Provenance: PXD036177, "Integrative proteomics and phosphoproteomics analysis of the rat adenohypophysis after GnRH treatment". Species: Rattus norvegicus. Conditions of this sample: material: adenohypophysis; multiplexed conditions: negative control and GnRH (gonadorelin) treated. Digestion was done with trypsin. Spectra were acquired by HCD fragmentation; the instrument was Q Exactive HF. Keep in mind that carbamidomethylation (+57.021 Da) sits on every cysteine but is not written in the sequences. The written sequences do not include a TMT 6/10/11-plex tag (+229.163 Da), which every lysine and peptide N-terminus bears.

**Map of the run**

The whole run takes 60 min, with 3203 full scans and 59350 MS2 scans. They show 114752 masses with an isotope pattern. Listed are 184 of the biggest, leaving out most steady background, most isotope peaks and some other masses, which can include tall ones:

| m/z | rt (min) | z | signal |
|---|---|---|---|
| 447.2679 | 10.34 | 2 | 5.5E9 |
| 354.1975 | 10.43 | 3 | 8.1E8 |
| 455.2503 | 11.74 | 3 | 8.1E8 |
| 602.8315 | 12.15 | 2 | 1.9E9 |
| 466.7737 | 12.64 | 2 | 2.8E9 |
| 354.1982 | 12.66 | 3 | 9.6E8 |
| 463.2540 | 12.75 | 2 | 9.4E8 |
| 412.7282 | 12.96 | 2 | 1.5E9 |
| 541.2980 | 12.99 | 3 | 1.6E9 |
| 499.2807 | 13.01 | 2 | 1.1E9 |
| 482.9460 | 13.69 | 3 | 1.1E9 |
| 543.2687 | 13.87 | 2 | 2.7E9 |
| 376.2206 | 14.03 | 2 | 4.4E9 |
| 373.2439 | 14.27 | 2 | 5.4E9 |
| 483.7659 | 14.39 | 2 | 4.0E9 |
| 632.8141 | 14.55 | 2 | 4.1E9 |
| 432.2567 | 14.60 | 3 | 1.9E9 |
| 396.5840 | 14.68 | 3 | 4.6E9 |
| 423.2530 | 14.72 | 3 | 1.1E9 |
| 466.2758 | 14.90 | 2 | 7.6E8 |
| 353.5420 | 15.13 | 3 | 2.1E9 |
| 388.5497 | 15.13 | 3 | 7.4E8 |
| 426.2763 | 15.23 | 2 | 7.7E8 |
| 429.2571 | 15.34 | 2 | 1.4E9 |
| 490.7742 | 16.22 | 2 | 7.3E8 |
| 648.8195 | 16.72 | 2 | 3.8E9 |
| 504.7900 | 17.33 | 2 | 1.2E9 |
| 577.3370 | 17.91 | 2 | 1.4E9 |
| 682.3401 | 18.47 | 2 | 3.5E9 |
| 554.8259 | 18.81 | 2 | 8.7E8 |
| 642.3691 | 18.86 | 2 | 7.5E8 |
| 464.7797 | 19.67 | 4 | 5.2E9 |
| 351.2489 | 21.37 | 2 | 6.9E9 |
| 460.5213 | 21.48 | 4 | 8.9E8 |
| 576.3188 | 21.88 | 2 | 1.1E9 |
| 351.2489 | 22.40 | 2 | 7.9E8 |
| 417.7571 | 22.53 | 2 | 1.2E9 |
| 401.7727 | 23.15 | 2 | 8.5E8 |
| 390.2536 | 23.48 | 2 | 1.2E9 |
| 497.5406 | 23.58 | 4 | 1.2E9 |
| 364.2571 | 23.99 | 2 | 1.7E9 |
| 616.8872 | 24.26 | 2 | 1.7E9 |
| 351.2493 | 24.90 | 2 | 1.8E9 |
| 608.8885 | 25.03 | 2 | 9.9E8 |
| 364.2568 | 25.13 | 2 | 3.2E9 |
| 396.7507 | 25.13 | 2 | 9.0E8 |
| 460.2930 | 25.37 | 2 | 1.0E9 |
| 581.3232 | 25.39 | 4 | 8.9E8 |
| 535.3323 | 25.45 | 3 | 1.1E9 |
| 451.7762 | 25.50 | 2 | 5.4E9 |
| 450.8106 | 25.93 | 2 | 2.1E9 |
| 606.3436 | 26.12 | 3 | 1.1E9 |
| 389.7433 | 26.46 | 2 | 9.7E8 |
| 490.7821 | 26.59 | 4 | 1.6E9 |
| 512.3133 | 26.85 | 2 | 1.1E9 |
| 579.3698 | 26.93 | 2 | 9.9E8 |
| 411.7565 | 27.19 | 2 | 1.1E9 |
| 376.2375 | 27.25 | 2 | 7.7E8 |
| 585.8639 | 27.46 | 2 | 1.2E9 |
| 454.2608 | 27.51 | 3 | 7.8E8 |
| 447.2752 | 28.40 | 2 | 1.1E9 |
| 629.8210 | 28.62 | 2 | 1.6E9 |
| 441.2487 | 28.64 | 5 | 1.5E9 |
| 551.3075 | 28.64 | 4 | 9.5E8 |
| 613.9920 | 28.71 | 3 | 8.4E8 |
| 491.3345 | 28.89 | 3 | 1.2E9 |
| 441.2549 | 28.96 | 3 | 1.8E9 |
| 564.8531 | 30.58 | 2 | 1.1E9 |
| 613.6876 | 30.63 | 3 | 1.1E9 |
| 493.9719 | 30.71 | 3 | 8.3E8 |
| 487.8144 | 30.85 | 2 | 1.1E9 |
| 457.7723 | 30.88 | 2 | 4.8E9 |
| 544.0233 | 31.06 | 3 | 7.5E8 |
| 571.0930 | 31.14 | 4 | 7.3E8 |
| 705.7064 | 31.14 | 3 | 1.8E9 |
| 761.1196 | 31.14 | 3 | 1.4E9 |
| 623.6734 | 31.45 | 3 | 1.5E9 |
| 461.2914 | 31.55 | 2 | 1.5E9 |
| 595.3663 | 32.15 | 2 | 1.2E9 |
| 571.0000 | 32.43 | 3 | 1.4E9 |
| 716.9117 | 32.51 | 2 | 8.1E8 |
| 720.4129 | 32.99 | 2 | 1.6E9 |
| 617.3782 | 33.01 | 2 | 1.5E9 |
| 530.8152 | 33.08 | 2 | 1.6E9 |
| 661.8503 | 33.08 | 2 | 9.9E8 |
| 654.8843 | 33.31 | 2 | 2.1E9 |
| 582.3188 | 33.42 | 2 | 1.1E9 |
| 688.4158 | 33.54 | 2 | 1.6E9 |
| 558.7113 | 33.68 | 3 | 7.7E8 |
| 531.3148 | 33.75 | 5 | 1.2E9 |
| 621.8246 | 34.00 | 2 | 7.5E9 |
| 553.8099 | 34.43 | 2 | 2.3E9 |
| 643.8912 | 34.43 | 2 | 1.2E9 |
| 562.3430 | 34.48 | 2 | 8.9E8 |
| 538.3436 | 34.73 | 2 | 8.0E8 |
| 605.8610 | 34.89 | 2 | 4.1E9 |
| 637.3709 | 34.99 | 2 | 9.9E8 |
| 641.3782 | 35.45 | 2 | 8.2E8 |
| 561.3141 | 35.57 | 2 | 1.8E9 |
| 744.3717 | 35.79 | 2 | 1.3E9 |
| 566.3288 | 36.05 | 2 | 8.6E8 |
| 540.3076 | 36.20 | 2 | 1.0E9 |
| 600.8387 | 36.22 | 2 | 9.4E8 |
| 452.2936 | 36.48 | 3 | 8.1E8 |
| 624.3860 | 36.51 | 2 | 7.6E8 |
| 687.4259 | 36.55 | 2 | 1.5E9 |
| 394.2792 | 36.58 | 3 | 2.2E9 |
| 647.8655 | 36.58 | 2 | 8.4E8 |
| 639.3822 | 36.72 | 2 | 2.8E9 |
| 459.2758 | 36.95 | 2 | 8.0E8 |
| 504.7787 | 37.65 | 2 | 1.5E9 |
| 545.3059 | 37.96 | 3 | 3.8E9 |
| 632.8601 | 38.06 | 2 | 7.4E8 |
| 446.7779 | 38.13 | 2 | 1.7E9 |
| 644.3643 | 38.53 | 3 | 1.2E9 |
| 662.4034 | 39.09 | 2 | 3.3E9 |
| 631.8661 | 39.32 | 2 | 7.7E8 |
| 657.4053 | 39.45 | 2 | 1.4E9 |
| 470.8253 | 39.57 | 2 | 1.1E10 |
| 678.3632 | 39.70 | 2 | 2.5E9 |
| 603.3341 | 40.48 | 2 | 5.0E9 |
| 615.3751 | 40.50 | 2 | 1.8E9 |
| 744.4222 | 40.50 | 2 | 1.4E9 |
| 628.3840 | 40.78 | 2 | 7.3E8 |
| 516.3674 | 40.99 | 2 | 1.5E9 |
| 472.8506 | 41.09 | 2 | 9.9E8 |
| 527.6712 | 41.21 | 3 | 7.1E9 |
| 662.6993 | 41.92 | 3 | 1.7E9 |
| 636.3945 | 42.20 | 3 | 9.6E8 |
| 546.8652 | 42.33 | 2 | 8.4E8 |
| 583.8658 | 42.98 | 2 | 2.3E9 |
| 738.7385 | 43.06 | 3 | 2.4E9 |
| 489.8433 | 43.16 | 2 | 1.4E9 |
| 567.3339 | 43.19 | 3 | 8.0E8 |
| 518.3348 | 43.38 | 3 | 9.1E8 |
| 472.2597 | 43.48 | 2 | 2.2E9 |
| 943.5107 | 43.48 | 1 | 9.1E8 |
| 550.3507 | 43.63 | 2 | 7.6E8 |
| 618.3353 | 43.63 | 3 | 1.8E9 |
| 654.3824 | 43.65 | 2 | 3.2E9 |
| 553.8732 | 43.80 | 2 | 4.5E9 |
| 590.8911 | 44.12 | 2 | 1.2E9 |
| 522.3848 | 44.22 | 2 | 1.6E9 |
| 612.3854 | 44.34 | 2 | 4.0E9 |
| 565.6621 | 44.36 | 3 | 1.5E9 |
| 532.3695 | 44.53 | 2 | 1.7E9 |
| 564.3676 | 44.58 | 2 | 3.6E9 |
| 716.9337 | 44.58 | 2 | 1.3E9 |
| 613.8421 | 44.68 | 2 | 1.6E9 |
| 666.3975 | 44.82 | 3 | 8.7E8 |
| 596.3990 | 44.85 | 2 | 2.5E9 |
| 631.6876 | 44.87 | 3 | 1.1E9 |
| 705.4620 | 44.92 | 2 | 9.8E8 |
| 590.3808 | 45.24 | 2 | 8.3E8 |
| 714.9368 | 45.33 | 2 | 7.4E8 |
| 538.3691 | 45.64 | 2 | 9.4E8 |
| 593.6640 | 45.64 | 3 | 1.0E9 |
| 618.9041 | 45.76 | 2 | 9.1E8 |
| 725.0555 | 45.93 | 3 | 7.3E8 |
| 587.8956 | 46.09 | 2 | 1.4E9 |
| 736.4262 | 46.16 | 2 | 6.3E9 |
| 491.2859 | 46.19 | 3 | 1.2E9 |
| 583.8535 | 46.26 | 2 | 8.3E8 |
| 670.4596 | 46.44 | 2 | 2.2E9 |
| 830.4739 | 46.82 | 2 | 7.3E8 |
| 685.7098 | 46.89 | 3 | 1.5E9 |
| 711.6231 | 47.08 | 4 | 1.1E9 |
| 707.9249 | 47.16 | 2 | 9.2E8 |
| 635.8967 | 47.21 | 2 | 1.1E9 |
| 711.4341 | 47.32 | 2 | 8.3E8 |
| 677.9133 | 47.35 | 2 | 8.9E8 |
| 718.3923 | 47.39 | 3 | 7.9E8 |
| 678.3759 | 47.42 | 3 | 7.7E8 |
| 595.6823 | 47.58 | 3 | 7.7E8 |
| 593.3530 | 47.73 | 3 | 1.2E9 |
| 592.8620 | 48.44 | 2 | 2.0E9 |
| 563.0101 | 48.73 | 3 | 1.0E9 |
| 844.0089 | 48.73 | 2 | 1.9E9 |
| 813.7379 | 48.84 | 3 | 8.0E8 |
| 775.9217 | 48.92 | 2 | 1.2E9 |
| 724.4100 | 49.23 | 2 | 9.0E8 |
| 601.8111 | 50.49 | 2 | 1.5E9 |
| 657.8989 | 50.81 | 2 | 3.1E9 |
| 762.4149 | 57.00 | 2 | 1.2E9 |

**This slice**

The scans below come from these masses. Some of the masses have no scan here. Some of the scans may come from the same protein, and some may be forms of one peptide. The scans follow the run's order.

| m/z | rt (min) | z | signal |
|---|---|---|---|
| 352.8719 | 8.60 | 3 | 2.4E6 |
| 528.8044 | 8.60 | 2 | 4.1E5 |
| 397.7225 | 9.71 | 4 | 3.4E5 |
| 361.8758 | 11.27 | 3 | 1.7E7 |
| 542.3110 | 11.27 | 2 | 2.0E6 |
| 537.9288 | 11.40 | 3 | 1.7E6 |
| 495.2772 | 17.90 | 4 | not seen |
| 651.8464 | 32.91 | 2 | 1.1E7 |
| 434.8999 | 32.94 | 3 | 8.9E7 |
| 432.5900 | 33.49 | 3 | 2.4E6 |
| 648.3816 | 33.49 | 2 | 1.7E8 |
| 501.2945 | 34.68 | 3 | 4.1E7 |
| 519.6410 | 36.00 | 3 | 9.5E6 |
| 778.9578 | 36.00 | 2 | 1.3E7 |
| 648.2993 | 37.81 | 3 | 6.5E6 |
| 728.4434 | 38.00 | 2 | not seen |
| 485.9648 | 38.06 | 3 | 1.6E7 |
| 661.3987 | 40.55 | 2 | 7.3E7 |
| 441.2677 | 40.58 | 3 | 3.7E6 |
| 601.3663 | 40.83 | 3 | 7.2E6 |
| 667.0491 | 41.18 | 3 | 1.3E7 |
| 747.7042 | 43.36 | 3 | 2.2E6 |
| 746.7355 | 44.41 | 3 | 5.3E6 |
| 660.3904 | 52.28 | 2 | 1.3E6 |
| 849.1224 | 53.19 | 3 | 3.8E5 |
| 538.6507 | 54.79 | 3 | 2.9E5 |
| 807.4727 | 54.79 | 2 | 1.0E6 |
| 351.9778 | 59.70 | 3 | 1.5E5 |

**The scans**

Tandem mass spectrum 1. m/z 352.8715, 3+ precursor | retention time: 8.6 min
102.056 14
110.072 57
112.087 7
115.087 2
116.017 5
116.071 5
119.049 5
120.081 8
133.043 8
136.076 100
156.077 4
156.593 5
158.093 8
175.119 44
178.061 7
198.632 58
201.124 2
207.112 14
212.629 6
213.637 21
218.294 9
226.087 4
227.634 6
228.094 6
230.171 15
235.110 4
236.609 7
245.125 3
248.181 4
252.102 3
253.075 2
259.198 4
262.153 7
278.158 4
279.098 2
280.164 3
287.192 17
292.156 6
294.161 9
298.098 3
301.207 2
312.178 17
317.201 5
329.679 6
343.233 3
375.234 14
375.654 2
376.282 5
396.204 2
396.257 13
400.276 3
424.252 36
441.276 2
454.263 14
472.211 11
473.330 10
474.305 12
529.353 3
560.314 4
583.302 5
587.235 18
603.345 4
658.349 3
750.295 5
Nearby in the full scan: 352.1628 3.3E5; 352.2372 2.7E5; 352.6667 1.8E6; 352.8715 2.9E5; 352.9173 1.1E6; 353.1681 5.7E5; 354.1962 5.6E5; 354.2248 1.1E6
Annotated peaks: imm(E) = 102.056 | imm(H) = 110.072 | imm(R-NH3) = 112.087 | y1-NH3 = 158.093 | y1 = 175.119 | b2++ = 227.634 | intact tag = 230.171 | b3++ = 292.156 | y3 = 375.234 | b2 = 454.263 | y4 = 474.305 | b3 = 583.302 | y5 = 603.345
Hits: {"HSEVTVR": "high, 85%"}
Source protein: RCG57575 (rCG_57575, A6JHU3)

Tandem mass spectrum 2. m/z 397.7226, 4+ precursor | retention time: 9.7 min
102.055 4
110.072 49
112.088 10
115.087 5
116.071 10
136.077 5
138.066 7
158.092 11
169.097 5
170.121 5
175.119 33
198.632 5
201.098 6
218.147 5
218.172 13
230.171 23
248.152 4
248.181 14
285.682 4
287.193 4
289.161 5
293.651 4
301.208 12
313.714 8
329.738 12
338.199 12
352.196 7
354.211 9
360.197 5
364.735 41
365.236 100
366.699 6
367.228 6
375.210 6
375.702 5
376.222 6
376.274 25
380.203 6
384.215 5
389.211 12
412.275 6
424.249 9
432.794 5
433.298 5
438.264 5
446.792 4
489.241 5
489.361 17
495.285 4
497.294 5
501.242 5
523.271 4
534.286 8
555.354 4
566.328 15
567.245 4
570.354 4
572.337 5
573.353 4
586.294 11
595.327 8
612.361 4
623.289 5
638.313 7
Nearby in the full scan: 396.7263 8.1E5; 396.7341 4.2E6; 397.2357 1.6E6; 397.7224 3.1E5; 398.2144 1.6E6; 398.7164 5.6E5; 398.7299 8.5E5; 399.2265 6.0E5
Annotated peaks: imm(E) = 102.055 | imm(H) = 110.072 | imm(R-NH3) = 112.088 | imm(Y) = 136.077 | y1-NH3 = 158.092 | y1 = 175.119 | intact tag = 230.171 | b1 = 301.208 | b2++ = 329.738 | b4++ = 446.792 | y4 = 567.245
Hits: {"AKPHENYDR": "low, 60%"}
Source protein: Mast cell protease 8 (Mcpt8, P97594), if the peptide is right

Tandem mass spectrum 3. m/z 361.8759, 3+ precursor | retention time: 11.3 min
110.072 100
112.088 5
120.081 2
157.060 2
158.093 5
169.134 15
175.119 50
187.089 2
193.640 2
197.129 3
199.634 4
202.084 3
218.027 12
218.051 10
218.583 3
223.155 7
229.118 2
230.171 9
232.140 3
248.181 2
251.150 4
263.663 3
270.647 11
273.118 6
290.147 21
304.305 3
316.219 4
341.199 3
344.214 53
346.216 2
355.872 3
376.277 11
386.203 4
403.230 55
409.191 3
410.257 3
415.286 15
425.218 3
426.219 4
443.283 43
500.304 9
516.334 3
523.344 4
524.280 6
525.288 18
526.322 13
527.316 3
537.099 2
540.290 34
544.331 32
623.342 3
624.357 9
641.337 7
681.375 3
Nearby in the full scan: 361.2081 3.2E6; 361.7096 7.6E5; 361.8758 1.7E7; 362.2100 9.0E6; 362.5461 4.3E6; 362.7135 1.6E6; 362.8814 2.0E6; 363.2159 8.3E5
Annotated peaks: imm(H) = 110.072 | imm(R-NH3) = 112.088 | y1-NH3 = 158.093 | y1 = 175.119 | internal-HI-CO = 223.155 | internal-ID = 229.118 | intact tag = 230.171 | internal-HI = 251.150 | y4++ = 270.647 | y2-NH3 = 273.118 | y2 = 290.147 | a1 = 316.219 | b4++ = 341.199 | b1 = 344.214 | precursor-H2O+++ = 355.872 | y3-NH3 = 386.203 | y3 = 403.230 | a2 = 415.286 | b2 = 443.283 | a3 = 516.334 | b3-H2O = 526.322 | y4 = 540.290 | b3 = 544.331 | y5 = 641.337
Hits: {"NVTHIDR": "very high, 99%"}
Source protein: 2-methoxy-6-polyprenyl-1,4-benzoquinol methylase, mitochondrial (Coq5, Q4G064)

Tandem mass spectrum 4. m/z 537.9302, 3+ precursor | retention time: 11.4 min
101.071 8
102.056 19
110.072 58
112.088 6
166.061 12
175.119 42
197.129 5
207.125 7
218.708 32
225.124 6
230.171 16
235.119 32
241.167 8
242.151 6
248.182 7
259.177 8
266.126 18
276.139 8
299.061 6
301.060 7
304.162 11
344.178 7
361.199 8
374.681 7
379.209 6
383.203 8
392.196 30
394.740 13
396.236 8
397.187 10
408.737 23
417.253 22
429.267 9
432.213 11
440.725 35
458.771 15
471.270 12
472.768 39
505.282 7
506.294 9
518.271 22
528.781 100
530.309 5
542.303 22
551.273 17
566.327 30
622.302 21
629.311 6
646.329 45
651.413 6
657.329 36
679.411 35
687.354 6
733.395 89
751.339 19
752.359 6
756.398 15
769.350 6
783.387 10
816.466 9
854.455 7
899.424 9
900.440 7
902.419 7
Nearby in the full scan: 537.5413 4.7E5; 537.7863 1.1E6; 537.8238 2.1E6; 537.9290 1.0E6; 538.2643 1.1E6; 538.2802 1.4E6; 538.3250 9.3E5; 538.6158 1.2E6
Annotated peaks: -
Hits: unidentified
Several fragments fit a peptide of similar m/z: TSSLDPHQSQQR/3 at m/z 538.28, with y1 = 175.119 | b3 = 505.282 | y4 = 518.271 | y5 = 646.329 | b5 = 733.395 | y6 = 783.387

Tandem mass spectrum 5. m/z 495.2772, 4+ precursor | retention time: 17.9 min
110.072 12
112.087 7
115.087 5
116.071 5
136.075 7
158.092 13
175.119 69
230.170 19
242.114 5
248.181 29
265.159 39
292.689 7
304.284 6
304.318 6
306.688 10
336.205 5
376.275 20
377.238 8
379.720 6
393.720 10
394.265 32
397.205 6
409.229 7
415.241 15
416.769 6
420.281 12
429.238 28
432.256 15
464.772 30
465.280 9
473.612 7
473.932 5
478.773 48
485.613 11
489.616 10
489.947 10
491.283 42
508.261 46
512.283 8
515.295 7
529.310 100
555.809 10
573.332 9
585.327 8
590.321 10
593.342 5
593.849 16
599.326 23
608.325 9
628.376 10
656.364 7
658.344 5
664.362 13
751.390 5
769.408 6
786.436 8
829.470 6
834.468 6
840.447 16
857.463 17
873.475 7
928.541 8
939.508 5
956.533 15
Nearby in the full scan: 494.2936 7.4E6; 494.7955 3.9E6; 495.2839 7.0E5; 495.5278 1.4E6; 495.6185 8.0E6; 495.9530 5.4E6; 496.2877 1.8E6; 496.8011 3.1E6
Annotated peaks: -
Hits: unassigned

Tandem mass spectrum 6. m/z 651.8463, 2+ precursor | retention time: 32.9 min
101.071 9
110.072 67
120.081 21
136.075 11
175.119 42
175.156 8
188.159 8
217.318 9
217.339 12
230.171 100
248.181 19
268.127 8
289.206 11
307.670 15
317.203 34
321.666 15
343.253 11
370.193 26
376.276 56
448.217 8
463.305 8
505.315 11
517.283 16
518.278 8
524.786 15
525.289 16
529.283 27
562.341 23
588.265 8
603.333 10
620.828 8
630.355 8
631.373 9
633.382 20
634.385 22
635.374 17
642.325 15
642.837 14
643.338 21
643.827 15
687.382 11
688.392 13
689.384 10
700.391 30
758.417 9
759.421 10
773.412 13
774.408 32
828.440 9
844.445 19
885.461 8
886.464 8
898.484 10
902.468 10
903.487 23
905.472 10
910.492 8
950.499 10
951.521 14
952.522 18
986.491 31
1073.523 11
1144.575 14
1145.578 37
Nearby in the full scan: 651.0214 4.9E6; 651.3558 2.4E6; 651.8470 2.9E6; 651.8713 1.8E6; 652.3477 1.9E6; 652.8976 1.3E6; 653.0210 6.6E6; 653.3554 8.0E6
Annotated peaks: imm(H) = 110.072 | imm(F) = 120.081 | y1 = 175.119 | intact tag = 230.171 | a1 = 289.206 | b1 = 317.203 | b3 = 529.283 | precursor-H2O++ = 642.837 | precursor-NH3++ = 643.338 | b5 = 773.412 | y6 = 774.408 | b6 = 844.445 | y8 = 986.491
Hits: {"SPDMLAHFR": "very high, 98%"}
Source protein: AP-1 complex subunit gamma (Ap1g1, A0A8I5Y697)

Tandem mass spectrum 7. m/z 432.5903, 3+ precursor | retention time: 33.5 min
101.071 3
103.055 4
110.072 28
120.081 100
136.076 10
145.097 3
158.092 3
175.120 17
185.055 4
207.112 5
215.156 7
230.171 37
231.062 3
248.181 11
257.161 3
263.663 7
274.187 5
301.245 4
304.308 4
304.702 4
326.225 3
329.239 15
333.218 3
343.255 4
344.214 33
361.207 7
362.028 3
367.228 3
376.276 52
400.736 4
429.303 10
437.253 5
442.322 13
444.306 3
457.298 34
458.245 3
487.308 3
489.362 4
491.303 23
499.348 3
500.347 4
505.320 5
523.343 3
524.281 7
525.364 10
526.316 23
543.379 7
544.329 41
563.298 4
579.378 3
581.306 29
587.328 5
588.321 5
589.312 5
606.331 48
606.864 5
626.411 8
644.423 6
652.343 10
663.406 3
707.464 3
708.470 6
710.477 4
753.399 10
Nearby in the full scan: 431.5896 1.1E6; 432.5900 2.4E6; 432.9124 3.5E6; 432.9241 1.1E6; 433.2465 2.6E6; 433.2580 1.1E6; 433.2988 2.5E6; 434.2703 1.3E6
Annotated peaks: imm(Y) = 136.076 | y1-NH3 = 158.092 | y1 = 175.120 | intact tag = 230.171 | y2-NH3 = 257.161 | y2 = 274.187 | a1 = 301.245 | b1 = 329.239 | y3 = 437.253 | b2 = 442.322 | y4 = 524.281 | b3-H2O = 525.364 | b3 = 543.379 | y5-H2O = 563.298 | y5 = 581.306 | b4-H2O = 626.411 | b4 = 644.423 | y6 = 652.343 | y7 = 753.399
Hits: {"VLTTAGSYVR": "very high, 99%"}
Source protein: AP-1 complex subunit gamma (Ap1g1, A0A8I5Y697)

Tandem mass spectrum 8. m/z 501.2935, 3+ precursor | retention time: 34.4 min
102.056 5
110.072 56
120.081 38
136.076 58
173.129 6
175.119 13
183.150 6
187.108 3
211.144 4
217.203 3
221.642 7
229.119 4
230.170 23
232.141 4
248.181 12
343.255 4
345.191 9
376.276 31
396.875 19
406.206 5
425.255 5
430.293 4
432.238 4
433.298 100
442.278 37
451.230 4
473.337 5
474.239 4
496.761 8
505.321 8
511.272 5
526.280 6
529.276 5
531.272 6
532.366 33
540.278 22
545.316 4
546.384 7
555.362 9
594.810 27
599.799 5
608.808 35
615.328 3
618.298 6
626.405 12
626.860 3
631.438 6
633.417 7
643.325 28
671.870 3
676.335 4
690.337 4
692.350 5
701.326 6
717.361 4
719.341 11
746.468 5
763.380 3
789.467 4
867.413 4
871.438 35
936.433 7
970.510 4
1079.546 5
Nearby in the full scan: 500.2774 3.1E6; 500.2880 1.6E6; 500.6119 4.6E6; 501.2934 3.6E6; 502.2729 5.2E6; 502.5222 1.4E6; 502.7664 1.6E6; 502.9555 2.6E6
Annotated peaks: intact tag = 230.170 | b1 = 345.191 | y1 = 376.276 | y2 = 433.298 | b3-H2O = 511.272 | b3 = 529.276 | y3 = 532.366 | a4 = 615.328 | y4 = 631.438 | b4 = 643.325 | y5 = 746.468 | b6 = 871.438 | b7 = 970.510
Hits: {"DPSNLDVVGK": "very high, 99%"}
Source protein: Family with sequence similarity 120 member C (Fam120c, A0A8I6A052)
Likely co-fragmented peptide: EDSGTFSLGK/3 at m/z 500.28, with b2 = 474.239 | y3 = 546.384 | b4 = 618.298 | y4 = 633.417 | b5 = 719.341

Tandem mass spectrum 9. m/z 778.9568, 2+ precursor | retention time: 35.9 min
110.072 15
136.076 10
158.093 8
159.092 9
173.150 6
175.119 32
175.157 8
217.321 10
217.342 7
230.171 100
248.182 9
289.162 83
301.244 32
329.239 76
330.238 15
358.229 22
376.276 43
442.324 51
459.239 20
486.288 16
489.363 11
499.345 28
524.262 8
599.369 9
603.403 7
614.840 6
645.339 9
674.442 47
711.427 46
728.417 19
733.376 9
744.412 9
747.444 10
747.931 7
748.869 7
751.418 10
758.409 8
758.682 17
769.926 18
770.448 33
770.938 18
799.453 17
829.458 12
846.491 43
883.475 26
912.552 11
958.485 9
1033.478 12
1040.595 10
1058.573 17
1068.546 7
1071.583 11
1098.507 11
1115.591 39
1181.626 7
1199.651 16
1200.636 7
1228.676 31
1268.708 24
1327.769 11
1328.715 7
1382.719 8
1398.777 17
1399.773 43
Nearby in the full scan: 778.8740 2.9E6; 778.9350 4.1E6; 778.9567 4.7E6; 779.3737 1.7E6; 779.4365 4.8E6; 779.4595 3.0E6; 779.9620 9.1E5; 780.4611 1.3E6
Annotated peaks: intact tag = 230.171 | a1 = 301.244 | b1 = 329.239 | y1 = 376.276 | b2 = 442.324 | y2 = 489.363 | b3 = 499.345 | y3 = 603.403 | y10++ = 614.840 | y4 = 674.442 | b5 = 711.427 | precursor-NH3++ = 770.448 | y6-NH3 = 829.458 | y6 = 846.491 | b7 = 883.475 | y8 = 1058.573 | b9 = 1068.546 | y9 = 1115.591 | y10 = 1228.676
Hits: {"VLGPDGDANLK": "very high, 99%"}
Source protein: Plasma protease C1 inhibitor (Serping1, Q6P734)
Likely co-fragmented peptide: QQLEALQLDGGR/2 at m/z 778.94, with y1 = 175.119 | y3 = 289.162 | b2 = 486.288 | b3 = 599.369 | b4 = 728.417 | b5 = 799.453 | b7 = 1040.595 | y10 = 1071.583 | b9 = 1268.708

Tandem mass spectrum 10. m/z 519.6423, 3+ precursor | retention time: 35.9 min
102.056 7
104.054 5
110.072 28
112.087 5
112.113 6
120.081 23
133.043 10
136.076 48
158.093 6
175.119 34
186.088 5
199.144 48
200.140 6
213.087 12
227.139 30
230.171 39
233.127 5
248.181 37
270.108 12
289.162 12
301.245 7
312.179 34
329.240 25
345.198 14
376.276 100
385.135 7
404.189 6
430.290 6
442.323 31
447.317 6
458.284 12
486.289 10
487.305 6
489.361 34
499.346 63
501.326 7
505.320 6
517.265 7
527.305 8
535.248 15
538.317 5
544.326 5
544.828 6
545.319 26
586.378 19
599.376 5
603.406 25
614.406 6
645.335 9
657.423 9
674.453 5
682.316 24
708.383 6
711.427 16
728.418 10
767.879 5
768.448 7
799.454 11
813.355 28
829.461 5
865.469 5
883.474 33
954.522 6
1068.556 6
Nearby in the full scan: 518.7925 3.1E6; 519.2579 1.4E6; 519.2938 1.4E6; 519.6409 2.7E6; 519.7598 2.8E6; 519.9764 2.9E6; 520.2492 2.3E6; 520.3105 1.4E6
Same neutral mass as scan 9, in a different charge state and at about the same time. Shared peaks include that scan's b2, b3, b5, b7, b9, y1, y2 and y3.
Annotated peaks: intact tag = 230.171 | internal-GPD = 270.108 | a1 = 301.245 | b1 = 329.240 | y1 = 376.276 | internal-PDGD = 385.135 | b2 = 442.323 | y2 = 489.361 | b3 = 499.346 | y3-NH3 = 586.378 | y3 = 603.406 | b5 = 711.427 | b6 = 768.448 | y6-NH3 = 829.461 | b7-H2O = 865.469 | b7 = 883.474 | b9 = 1068.556
Hits: {"VLGPDGDANLK": "very high, 99%"}
Source protein: Plasma protease C1 inhibitor (Serping1, Q6P734)

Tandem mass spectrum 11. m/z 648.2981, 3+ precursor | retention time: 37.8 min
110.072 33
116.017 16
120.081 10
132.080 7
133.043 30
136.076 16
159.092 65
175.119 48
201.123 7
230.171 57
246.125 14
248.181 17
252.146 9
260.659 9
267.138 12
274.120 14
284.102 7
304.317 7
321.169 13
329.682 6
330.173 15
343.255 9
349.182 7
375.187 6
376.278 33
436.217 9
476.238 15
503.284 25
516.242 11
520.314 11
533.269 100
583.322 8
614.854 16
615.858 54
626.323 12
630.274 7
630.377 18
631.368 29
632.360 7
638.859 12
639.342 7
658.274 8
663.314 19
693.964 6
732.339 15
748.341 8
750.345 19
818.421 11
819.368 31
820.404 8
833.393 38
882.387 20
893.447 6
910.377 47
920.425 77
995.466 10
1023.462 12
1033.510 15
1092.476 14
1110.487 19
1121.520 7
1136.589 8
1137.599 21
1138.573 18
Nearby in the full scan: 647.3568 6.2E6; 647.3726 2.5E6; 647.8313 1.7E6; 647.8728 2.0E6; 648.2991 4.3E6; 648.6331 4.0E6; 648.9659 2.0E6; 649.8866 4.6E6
Annotated peaks: imm(C(cam)) = 133.043 | imm(W) = 159.092 | y1 = 175.119 | internal-IS = 201.123 | intact tag = 230.171 | internal-CI-CO = 246.125 | y5++ = 267.138 | internal-CI = 274.120 | b1 = 343.255 | y3 = 349.182 | y4 = 436.217 | b2 = 503.284 | y5-NH3 = 516.242 | y5 = 533.269 | b3 = 663.314 | b4-H2O = 732.339 | b4 = 750.345 | y7 = 833.393 | a5 = 882.387 | b5 = 910.377 | y8 = 920.425 | a6 = 995.466 | b6 = 1023.462 | y9 = 1033.510 | b7-H2O = 1092.476 | b7 = 1110.487
Hits: {"LCCSCISWNPSSSR": "very high, 99%"}
Source protein: Nucleoporin SEH1 (rCG_46902, A6IXW2)

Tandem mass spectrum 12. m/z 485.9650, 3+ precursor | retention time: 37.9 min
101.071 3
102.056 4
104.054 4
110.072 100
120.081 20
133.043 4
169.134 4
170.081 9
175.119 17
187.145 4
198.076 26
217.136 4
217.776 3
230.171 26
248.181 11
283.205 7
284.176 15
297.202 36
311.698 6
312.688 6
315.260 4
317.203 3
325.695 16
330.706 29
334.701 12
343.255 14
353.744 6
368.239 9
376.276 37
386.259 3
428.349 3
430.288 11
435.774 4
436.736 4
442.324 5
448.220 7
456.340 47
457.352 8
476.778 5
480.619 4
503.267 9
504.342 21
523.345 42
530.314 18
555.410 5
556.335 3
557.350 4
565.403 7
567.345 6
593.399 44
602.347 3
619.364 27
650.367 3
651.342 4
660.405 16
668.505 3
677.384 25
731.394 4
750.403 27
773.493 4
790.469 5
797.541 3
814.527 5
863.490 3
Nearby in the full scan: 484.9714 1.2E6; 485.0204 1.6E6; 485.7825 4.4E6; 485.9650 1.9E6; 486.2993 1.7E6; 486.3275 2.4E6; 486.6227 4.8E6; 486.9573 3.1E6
Annotated peaks: imm(Q) = 101.071 | imm(M) = 104.054 | imm(H) = 110.072 | intact tag = 230.171 | b3++ = 297.202 | a1 = 315.260 | b1 = 343.255 | b4++ = 353.744 | y1 = 376.276 | a2 = 428.349 | b2 = 456.340 | b6++ = 476.778 | a3 = 565.403 | b3 = 593.399 | y3 = 619.364 | y4 = 750.403 | y5 = 863.490
Hits: {"LIHIMDQK": "very high, 99%"}
Source protein: ATP-dependent RNA helicase DDX42 (Ddx42, A0A8I5ZLP6)

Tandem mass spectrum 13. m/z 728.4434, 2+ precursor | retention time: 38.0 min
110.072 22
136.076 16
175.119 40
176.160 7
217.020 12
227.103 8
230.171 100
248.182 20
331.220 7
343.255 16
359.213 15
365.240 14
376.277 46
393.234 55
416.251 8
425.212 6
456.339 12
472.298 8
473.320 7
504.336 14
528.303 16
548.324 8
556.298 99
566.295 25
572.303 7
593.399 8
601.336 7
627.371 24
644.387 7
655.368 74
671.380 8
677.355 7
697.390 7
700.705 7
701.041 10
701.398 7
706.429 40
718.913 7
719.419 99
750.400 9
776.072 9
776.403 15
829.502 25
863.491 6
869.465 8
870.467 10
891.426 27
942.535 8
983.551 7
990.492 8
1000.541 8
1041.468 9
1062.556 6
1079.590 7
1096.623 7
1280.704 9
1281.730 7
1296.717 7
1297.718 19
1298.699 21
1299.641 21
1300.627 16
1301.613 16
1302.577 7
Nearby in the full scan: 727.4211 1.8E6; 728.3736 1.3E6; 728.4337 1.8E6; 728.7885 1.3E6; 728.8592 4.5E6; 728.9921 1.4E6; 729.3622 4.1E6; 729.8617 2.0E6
The same neutral mass as scan 12, in a different charge state and at about the same time. Shared peaks include scan 12's b1, b2, b3, y1, y4 and y5.
Annotated peaks: imm(H) = 110.072 | intact tag = 230.171 | b1 = 343.255 | y1 = 376.277 | b2 = 456.339 | y2 = 504.336 | b3 = 593.399 | y4 = 750.400 | y5 = 863.491 | y6 = 1000.541
Hits: {"LIHIMDQK": "moderate, 75%"}
Source protein: ATP-dependent RNA helicase DDX42 (Ddx42, A0A8I5ZLP6), if the peptide is right

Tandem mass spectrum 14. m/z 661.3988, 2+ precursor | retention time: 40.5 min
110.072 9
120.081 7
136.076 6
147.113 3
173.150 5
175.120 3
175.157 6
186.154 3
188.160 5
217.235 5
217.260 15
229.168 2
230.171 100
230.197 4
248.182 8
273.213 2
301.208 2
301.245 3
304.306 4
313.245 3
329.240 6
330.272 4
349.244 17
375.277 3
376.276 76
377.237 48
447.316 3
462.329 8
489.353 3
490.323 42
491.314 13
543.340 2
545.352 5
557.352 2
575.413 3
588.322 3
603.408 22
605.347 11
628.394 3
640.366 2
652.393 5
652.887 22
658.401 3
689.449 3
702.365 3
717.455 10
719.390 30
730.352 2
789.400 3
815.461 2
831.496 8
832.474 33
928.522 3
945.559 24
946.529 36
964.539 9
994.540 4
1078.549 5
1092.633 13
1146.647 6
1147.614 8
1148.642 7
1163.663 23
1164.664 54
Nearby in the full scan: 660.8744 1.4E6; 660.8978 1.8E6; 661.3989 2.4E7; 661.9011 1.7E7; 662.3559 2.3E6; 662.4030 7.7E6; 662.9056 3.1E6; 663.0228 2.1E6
Annotated peaks: imm(F) = 120.081 | intact tag = 230.171 | a1 = 349.244 | y1 = 376.276 | b1 = 377.237 | a2 = 462.329 | b2 = 490.323 | a3 = 575.413 | y3-NH3 = 588.322 | b3 = 603.408 | y3 = 605.347 | precursor-H2O++ = 652.393 | precursor-NH3++ = 652.887 | y4-NH3 = 702.365 | b4 = 717.455 | y4 = 719.390 | b5 = 831.496 | y5 = 832.474 | y6 = 945.559 | b6 = 946.529
Hits: {"FLLNNDK": "very high, 99%"}
Source protein: AP-1 complex subunit gamma (Ap1g1, A0A8I5Y697)

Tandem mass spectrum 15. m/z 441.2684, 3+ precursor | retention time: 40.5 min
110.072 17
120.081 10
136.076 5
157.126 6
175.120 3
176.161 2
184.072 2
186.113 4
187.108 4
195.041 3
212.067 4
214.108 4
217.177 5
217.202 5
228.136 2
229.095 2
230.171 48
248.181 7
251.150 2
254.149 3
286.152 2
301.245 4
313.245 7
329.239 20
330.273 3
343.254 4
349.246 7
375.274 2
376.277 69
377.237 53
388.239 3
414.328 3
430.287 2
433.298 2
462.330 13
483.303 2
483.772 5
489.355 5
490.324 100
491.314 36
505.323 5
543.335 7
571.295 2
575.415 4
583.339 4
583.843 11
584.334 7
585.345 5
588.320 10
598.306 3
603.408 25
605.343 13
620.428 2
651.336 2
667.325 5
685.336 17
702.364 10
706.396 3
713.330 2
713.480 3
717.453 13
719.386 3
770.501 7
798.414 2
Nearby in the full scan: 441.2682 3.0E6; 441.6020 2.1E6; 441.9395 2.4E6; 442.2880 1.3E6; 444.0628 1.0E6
The same neutral mass as scan 14, in a different charge state and at about the same time. The peaks in common include scan 14's b1, b2, b3, b4, y1, y3 and y4.
Annotated peaks: imm(F) = 120.081 | internal-LN = 228.136 | internal-NN = 229.095 | intact tag = 230.171 | a1 = 349.246 | y1 = 376.277 | b1 = 377.237 | a2 = 462.330 | b2 = 490.324 | a3 = 575.415 | y3-NH3 = 588.320 | b3 = 603.408 | y3 = 605.343 | y4-NH3 = 702.364 | b4 = 717.453 | y4 = 719.386
Hits: {"FLLNNDK": "high, 90%"}
Source protein: AP-1 complex subunit gamma (Ap1g1, A0A8I5Y697)

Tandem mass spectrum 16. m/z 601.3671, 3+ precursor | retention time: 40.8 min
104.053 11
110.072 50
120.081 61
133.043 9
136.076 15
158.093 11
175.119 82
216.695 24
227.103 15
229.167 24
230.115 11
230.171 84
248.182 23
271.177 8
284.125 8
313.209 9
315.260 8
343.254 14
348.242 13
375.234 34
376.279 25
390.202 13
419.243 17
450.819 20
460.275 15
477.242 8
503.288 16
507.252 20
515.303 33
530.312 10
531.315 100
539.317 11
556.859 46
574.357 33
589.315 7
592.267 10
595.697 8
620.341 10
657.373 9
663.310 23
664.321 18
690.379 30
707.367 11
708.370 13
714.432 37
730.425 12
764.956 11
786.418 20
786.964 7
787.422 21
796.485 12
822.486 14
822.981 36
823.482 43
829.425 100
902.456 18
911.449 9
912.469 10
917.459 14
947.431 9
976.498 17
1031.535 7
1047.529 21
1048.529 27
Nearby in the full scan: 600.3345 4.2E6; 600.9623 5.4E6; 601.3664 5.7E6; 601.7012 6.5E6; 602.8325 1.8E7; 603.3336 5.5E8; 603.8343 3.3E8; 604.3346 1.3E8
Annotated peaks: y1-NH3 = 158.093 | y1 = 175.119 | intact tag = 230.171 | a1 = 315.260 | b1 = 343.254 | y3 = 375.234 | b4++ = 450.819 | b6++ = 556.859 | precursor-NH3+++ = 595.697 | y6 = 690.379 | b9++ = 714.432 | y11++ = 730.425 | b10++ = 764.956 | y8 = 902.456
Hits: {"LSLKPDLSDTVR": "very high, 99%"}
Source protein: Phospholipid-transporting ATPase (Atp8b2, A0A8I6GJC6)

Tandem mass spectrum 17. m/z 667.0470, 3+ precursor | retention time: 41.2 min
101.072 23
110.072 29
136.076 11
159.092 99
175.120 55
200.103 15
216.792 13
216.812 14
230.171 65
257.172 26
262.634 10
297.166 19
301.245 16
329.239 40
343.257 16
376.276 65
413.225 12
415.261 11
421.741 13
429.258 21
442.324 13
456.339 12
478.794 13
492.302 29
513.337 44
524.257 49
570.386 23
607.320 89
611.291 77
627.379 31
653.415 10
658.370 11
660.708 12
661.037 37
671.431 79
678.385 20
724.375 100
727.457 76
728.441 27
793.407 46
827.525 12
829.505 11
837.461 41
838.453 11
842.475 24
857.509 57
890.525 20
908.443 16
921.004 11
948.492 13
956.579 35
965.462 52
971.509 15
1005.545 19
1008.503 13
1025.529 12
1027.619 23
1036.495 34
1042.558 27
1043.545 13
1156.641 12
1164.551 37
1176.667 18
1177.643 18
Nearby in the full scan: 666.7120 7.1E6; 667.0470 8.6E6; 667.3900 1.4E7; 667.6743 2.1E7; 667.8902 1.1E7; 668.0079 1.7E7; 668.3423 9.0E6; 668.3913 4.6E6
Annotated peaks: imm(H) = 110.072 | imm(W) = 159.092 | intact tag = 230.171 | y2++ = 257.172 | b1 = 343.257 | y1 = 376.276 | y5-NH3++ = 413.225 | y5++ = 421.741 | b2 = 456.339 | y2 = 513.337 | b3 = 570.386 | y3 = 627.379 | b4-H2O = 653.415 | precursor-H2O+++ = 660.708 | precursor-NH3+++ = 661.037 | b4 = 671.431 | y5 = 842.475 | b5 = 857.509 | b6 = 956.579 | y6 = 971.509 | y7-NH3 = 1025.529 | b7 = 1027.619 | y7 = 1042.558
Hits: {"LINTWVAENTNHK via the M+1 peak": "very high, 99%"}
Source protein: Plasma protease C1 inhibitor (Serping1, Q6P734)

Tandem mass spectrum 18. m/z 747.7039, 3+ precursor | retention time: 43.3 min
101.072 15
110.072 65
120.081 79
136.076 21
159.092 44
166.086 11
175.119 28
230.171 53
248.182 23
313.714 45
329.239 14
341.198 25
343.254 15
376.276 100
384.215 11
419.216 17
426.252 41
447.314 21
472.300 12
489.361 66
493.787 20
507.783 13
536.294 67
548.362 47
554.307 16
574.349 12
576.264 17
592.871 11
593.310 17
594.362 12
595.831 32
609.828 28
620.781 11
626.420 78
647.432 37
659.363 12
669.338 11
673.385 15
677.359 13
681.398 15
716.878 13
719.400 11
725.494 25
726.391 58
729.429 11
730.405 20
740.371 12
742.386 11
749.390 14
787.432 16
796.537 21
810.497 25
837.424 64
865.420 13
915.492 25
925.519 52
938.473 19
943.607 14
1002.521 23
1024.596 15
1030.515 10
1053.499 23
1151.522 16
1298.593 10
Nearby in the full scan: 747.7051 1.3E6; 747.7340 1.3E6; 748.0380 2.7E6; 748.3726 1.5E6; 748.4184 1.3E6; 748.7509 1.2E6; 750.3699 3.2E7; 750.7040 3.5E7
Annotated peaks: imm(Q) = 101.072 | imm(H) = 110.072 | imm(W) = 159.092 | y1 = 175.119 | intact tag = 230.171 | b1 = 343.254 | y7++ = 419.216 | y4-H2O = 536.294 | y4 = 554.307 | y5 = 669.338 | b4 = 673.385 | b5 = 730.405 | y6 = 740.371 | b6 = 787.432 | y7 = 837.424 | b7 = 915.492 | y8 = 938.473 | b8 = 1002.521 | y9 = 1053.499
Hits: {"LWGSGGQSWDTPADELHR": "very high, 99%"}
Source protein: Spermatogenesis associated 2-like (Spata2L, A0ABK0M6R4)
Likely co-fragmented peptide: VSM[+15.9949]SSQNDGFFAVHLK/3 at m/z 747.73, with y1 = 376.276 | y2 = 489.361 | y3 = 626.420 | y4 = 725.494 | b9 = 1151.522 | b10 = 1298.593

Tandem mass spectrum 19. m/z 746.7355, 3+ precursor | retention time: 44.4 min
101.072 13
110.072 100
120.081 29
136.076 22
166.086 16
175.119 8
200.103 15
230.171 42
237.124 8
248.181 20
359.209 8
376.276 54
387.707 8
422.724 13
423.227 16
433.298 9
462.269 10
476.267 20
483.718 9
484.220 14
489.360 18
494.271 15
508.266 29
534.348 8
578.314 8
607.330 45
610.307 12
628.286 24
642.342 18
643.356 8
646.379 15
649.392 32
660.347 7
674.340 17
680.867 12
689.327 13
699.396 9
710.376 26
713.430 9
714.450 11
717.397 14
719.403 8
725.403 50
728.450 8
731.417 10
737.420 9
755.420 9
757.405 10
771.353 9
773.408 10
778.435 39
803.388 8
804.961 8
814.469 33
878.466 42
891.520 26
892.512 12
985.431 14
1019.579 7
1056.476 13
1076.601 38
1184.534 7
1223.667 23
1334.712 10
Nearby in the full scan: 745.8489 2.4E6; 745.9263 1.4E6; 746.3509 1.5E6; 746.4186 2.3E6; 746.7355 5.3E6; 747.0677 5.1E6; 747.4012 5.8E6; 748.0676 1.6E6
Annotated peaks: imm(Q) = 101.072 | imm(H) = 110.072 | imm(F) = 120.081 | imm(Y) = 136.076 | intact tag = 230.171 | y1 = 376.276 | y2 = 489.360 | b7++ = 508.266 | b9++ = 610.307 | b4-CH4SO = 646.379 | y3 = 649.392 | b10++ = 674.340 | y9++ = 680.867 | b4 = 710.376 | precursor-CH4SO+++ = 725.403 | y4 = 778.435 | b6-CH4SO = 814.469 | b6 = 878.466 | y5 = 891.520 | y6 = 1019.579 | y7 = 1076.601 | y8 = 1223.667
Hits: {"M[+15.9949]LGYPAHFGQLECLK": "very high, 99%"}
Source protein: AP-1 complex subunit gamma (Ap1g1, A0A8I5Y697)

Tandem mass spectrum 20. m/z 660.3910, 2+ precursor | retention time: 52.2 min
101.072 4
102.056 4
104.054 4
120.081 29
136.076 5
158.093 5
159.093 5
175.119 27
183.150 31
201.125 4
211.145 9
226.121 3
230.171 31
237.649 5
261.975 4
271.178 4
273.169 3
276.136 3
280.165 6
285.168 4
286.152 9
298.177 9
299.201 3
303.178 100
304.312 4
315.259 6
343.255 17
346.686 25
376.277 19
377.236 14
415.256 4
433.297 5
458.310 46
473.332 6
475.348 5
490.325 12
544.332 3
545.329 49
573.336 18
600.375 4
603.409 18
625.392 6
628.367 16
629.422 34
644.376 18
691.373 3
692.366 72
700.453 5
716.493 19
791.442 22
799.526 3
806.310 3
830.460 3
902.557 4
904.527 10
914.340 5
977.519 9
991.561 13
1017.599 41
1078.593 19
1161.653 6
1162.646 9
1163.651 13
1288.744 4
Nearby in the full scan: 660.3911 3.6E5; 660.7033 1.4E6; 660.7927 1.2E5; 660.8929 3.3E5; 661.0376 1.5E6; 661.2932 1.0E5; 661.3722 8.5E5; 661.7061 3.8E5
Annotated peaks: imm(Q) = 101.072 | imm(F) = 120.081 | y1-NH3 = 158.093 | imm(W) = 159.093 | y1 = 175.119 | intact tag = 230.171 | y2-H2O = 285.168 | y2-NH3 = 286.152 | y2 = 303.178 | a1 = 315.259 | b1 = 343.255 | b2 = 490.325 | b3 = 603.409 | b4 = 716.493 | y6 = 830.460 | y7 = 977.519 | b6 = 1017.599
Hits: {"LFLLWDQR": "very high, 99%"}
Source protein: Plasma protease C1 inhibitor (Serping1, Q6P734)

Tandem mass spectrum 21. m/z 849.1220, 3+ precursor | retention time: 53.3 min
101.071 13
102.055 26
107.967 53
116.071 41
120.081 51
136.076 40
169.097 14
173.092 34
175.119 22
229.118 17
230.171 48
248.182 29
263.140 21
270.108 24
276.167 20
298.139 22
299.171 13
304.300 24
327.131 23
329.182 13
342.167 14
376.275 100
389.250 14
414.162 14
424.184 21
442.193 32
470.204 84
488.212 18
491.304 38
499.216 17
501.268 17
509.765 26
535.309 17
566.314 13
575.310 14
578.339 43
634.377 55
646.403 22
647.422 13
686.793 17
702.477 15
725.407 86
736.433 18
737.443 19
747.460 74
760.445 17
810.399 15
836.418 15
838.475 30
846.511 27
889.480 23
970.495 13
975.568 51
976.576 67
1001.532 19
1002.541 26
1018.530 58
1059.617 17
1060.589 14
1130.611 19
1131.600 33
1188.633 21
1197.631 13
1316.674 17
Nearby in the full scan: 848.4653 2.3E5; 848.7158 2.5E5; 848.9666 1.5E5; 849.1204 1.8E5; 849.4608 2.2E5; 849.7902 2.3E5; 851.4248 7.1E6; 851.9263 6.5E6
Annotated peaks: imm(Q) = 101.071 | imm(E) = 102.055 | imm(F) = 120.081 | imm(Y) = 136.076 | intact tag = 230.171 | internal-LGQ = 299.171 | internal-TLN = 329.182 | y1 = 376.275 | y2 = 491.304 | y3 = 578.339 | b4 = 646.403 | y4 = 725.407 | b5 = 760.445 | y5 = 838.475 | b6 = 889.480 | y6 = 1001.532 | b7 = 1018.530 | y7 = 1130.611 | b8 = 1131.600 | b9 = 1188.633 | b10 = 1316.674
Hits: {"TTTLNEELGQVEYIFSDK": "very high, 99%"}
Source protein: Phospholipid-transporting ATPase (Atp8b2, A0A8I6GJC6)

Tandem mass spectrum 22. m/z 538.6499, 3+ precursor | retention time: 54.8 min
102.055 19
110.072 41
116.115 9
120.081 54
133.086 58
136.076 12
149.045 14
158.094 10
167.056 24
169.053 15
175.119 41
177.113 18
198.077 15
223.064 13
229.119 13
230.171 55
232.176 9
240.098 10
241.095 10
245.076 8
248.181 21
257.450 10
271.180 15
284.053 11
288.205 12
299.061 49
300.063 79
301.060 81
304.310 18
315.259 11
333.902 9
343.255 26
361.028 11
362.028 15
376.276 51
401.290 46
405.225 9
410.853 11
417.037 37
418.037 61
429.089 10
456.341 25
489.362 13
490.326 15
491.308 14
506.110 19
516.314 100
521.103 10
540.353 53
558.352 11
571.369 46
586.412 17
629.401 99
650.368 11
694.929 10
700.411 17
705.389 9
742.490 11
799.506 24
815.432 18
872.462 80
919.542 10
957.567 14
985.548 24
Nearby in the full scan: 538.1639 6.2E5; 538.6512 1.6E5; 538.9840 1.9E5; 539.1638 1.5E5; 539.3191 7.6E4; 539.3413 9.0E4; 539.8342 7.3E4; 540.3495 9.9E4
Annotated peaks: imm(E) = 102.055 | y1-NH3 = 158.094 | y1 = 175.119 | intact tag = 230.171 | y2-NH3 = 271.180 | y2 = 288.205 | a1 = 315.259 | b1 = 343.255 | y3 = 401.290 | b2 = 456.341 | y4 = 516.314 | b3 = 571.369 | y5 = 629.401 | b4 = 700.411 | y6 = 742.490 | y7 = 799.506 | b5 = 815.432 | b6 = 872.462 | b7 = 985.548
Hits: {"ILDEDGLLDLIR": "very high, 99%"}
Source protein: Replication factor C subunit 1 (Rfc1, A6JDF1)

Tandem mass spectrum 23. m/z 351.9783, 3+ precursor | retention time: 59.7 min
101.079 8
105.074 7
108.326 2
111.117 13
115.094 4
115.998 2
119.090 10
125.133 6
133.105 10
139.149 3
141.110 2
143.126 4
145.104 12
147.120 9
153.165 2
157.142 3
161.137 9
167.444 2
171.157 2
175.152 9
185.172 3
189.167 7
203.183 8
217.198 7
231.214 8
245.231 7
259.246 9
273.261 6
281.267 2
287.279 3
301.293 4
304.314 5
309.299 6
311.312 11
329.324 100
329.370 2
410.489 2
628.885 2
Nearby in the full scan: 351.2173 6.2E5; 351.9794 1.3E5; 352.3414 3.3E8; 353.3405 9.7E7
Annotated peaks: -
Hits: no peptide assigned

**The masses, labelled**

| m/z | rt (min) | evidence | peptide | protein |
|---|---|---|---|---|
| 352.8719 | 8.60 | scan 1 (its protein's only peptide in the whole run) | HSEVTVR | RCG57575 (A6JHU3) (rests on one peptide) |
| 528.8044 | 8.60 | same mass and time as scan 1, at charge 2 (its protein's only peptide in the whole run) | HSEVTVR | RCG57575 (A6JHU3) (rests on one peptide) |
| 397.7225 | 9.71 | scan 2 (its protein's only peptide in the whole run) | AKPHENYDR (uncertain) | Mcpt8, if the peptide is right (rests on one peptide) |
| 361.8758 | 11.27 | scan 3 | NVTHIDR | Coq5 |
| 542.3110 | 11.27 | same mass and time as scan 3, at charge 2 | NVTHIDR | Coq5 |
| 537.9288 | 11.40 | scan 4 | unknown | - |
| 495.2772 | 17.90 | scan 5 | unknown | - |
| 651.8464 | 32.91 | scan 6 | SPDMLAHFR | Ap1g1 |
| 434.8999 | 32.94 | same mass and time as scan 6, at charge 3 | SPDMLAHFR | Ap1g1 |
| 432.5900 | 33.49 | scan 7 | VLTTAGSYVR | Ap1g1 |
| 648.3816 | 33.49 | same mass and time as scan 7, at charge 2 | VLTTAGSYVR | Ap1g1 |
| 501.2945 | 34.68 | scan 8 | DPSNLDVVGK | Fam120c |
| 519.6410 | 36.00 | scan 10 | VLGPDGDANLK | Serping1 |
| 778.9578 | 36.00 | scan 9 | VLGPDGDANLK | Serping1 |
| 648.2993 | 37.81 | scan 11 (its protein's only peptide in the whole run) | LCCSCISWNPSSSR | Nucleoporin SEH1 (A6IXW2) (rests on one peptide) |
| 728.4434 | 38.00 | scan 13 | LIHIMDQK (uncertain) | Ddx42, if the peptide is right |
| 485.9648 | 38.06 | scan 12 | LIHIMDQK | Ddx42 |
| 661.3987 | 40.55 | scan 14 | FLLNNDK | Ap1g1 |
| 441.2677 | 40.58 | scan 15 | FLLNNDK | Ap1g1 |
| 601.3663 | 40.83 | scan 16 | LSLKPDLSDTVR | Atp8b2 |
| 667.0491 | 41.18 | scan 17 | LINTWVAENTNHK via the M+1 peak | Serping1 |
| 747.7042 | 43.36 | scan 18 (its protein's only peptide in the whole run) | LWGSGGQSWDTPADELHR | Spata2L (rests on one peptide) |
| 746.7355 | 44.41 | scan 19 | M[+15.9949]LGYPAHFGQLECLK | Ap1g1 |
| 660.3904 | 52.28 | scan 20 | LFLLWDQR | Serping1 |
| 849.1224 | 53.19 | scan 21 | TTTLNEELGQVEYIFSDK | Atp8b2 |
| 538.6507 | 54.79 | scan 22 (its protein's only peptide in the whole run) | ILDEDGLLDLIR | Rfc1 (rests on one peptide) |
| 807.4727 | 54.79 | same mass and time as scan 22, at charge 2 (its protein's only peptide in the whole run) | ILDEDGLLDLIR | Rfc1 (rests on one peptide) |
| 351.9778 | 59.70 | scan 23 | unknown | - |

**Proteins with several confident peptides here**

- Scans 6, 7, 14, 15 and 19: 4 peptides of AP-1 complex subunit gamma (Ap1g1, A0A8I5Y697). These scans cover residues 86-100, 233-241, 344-350 and 453-462 of its 850 residues.
- Scans 9, 10, 17 and 20: 3 peptides of Plasma protease C1 inhibitor (Serping1, Q6P734). These scans cover residues 255-278 and 482-489 of its 504 residues.
- Scans 16 and 21: 2 peptides of Phospholipid-transporting ATPase (Atp8b2, A0A8I6GJC6). These scans cover residues 447-464 and 1160-1171 of its 1261 residues.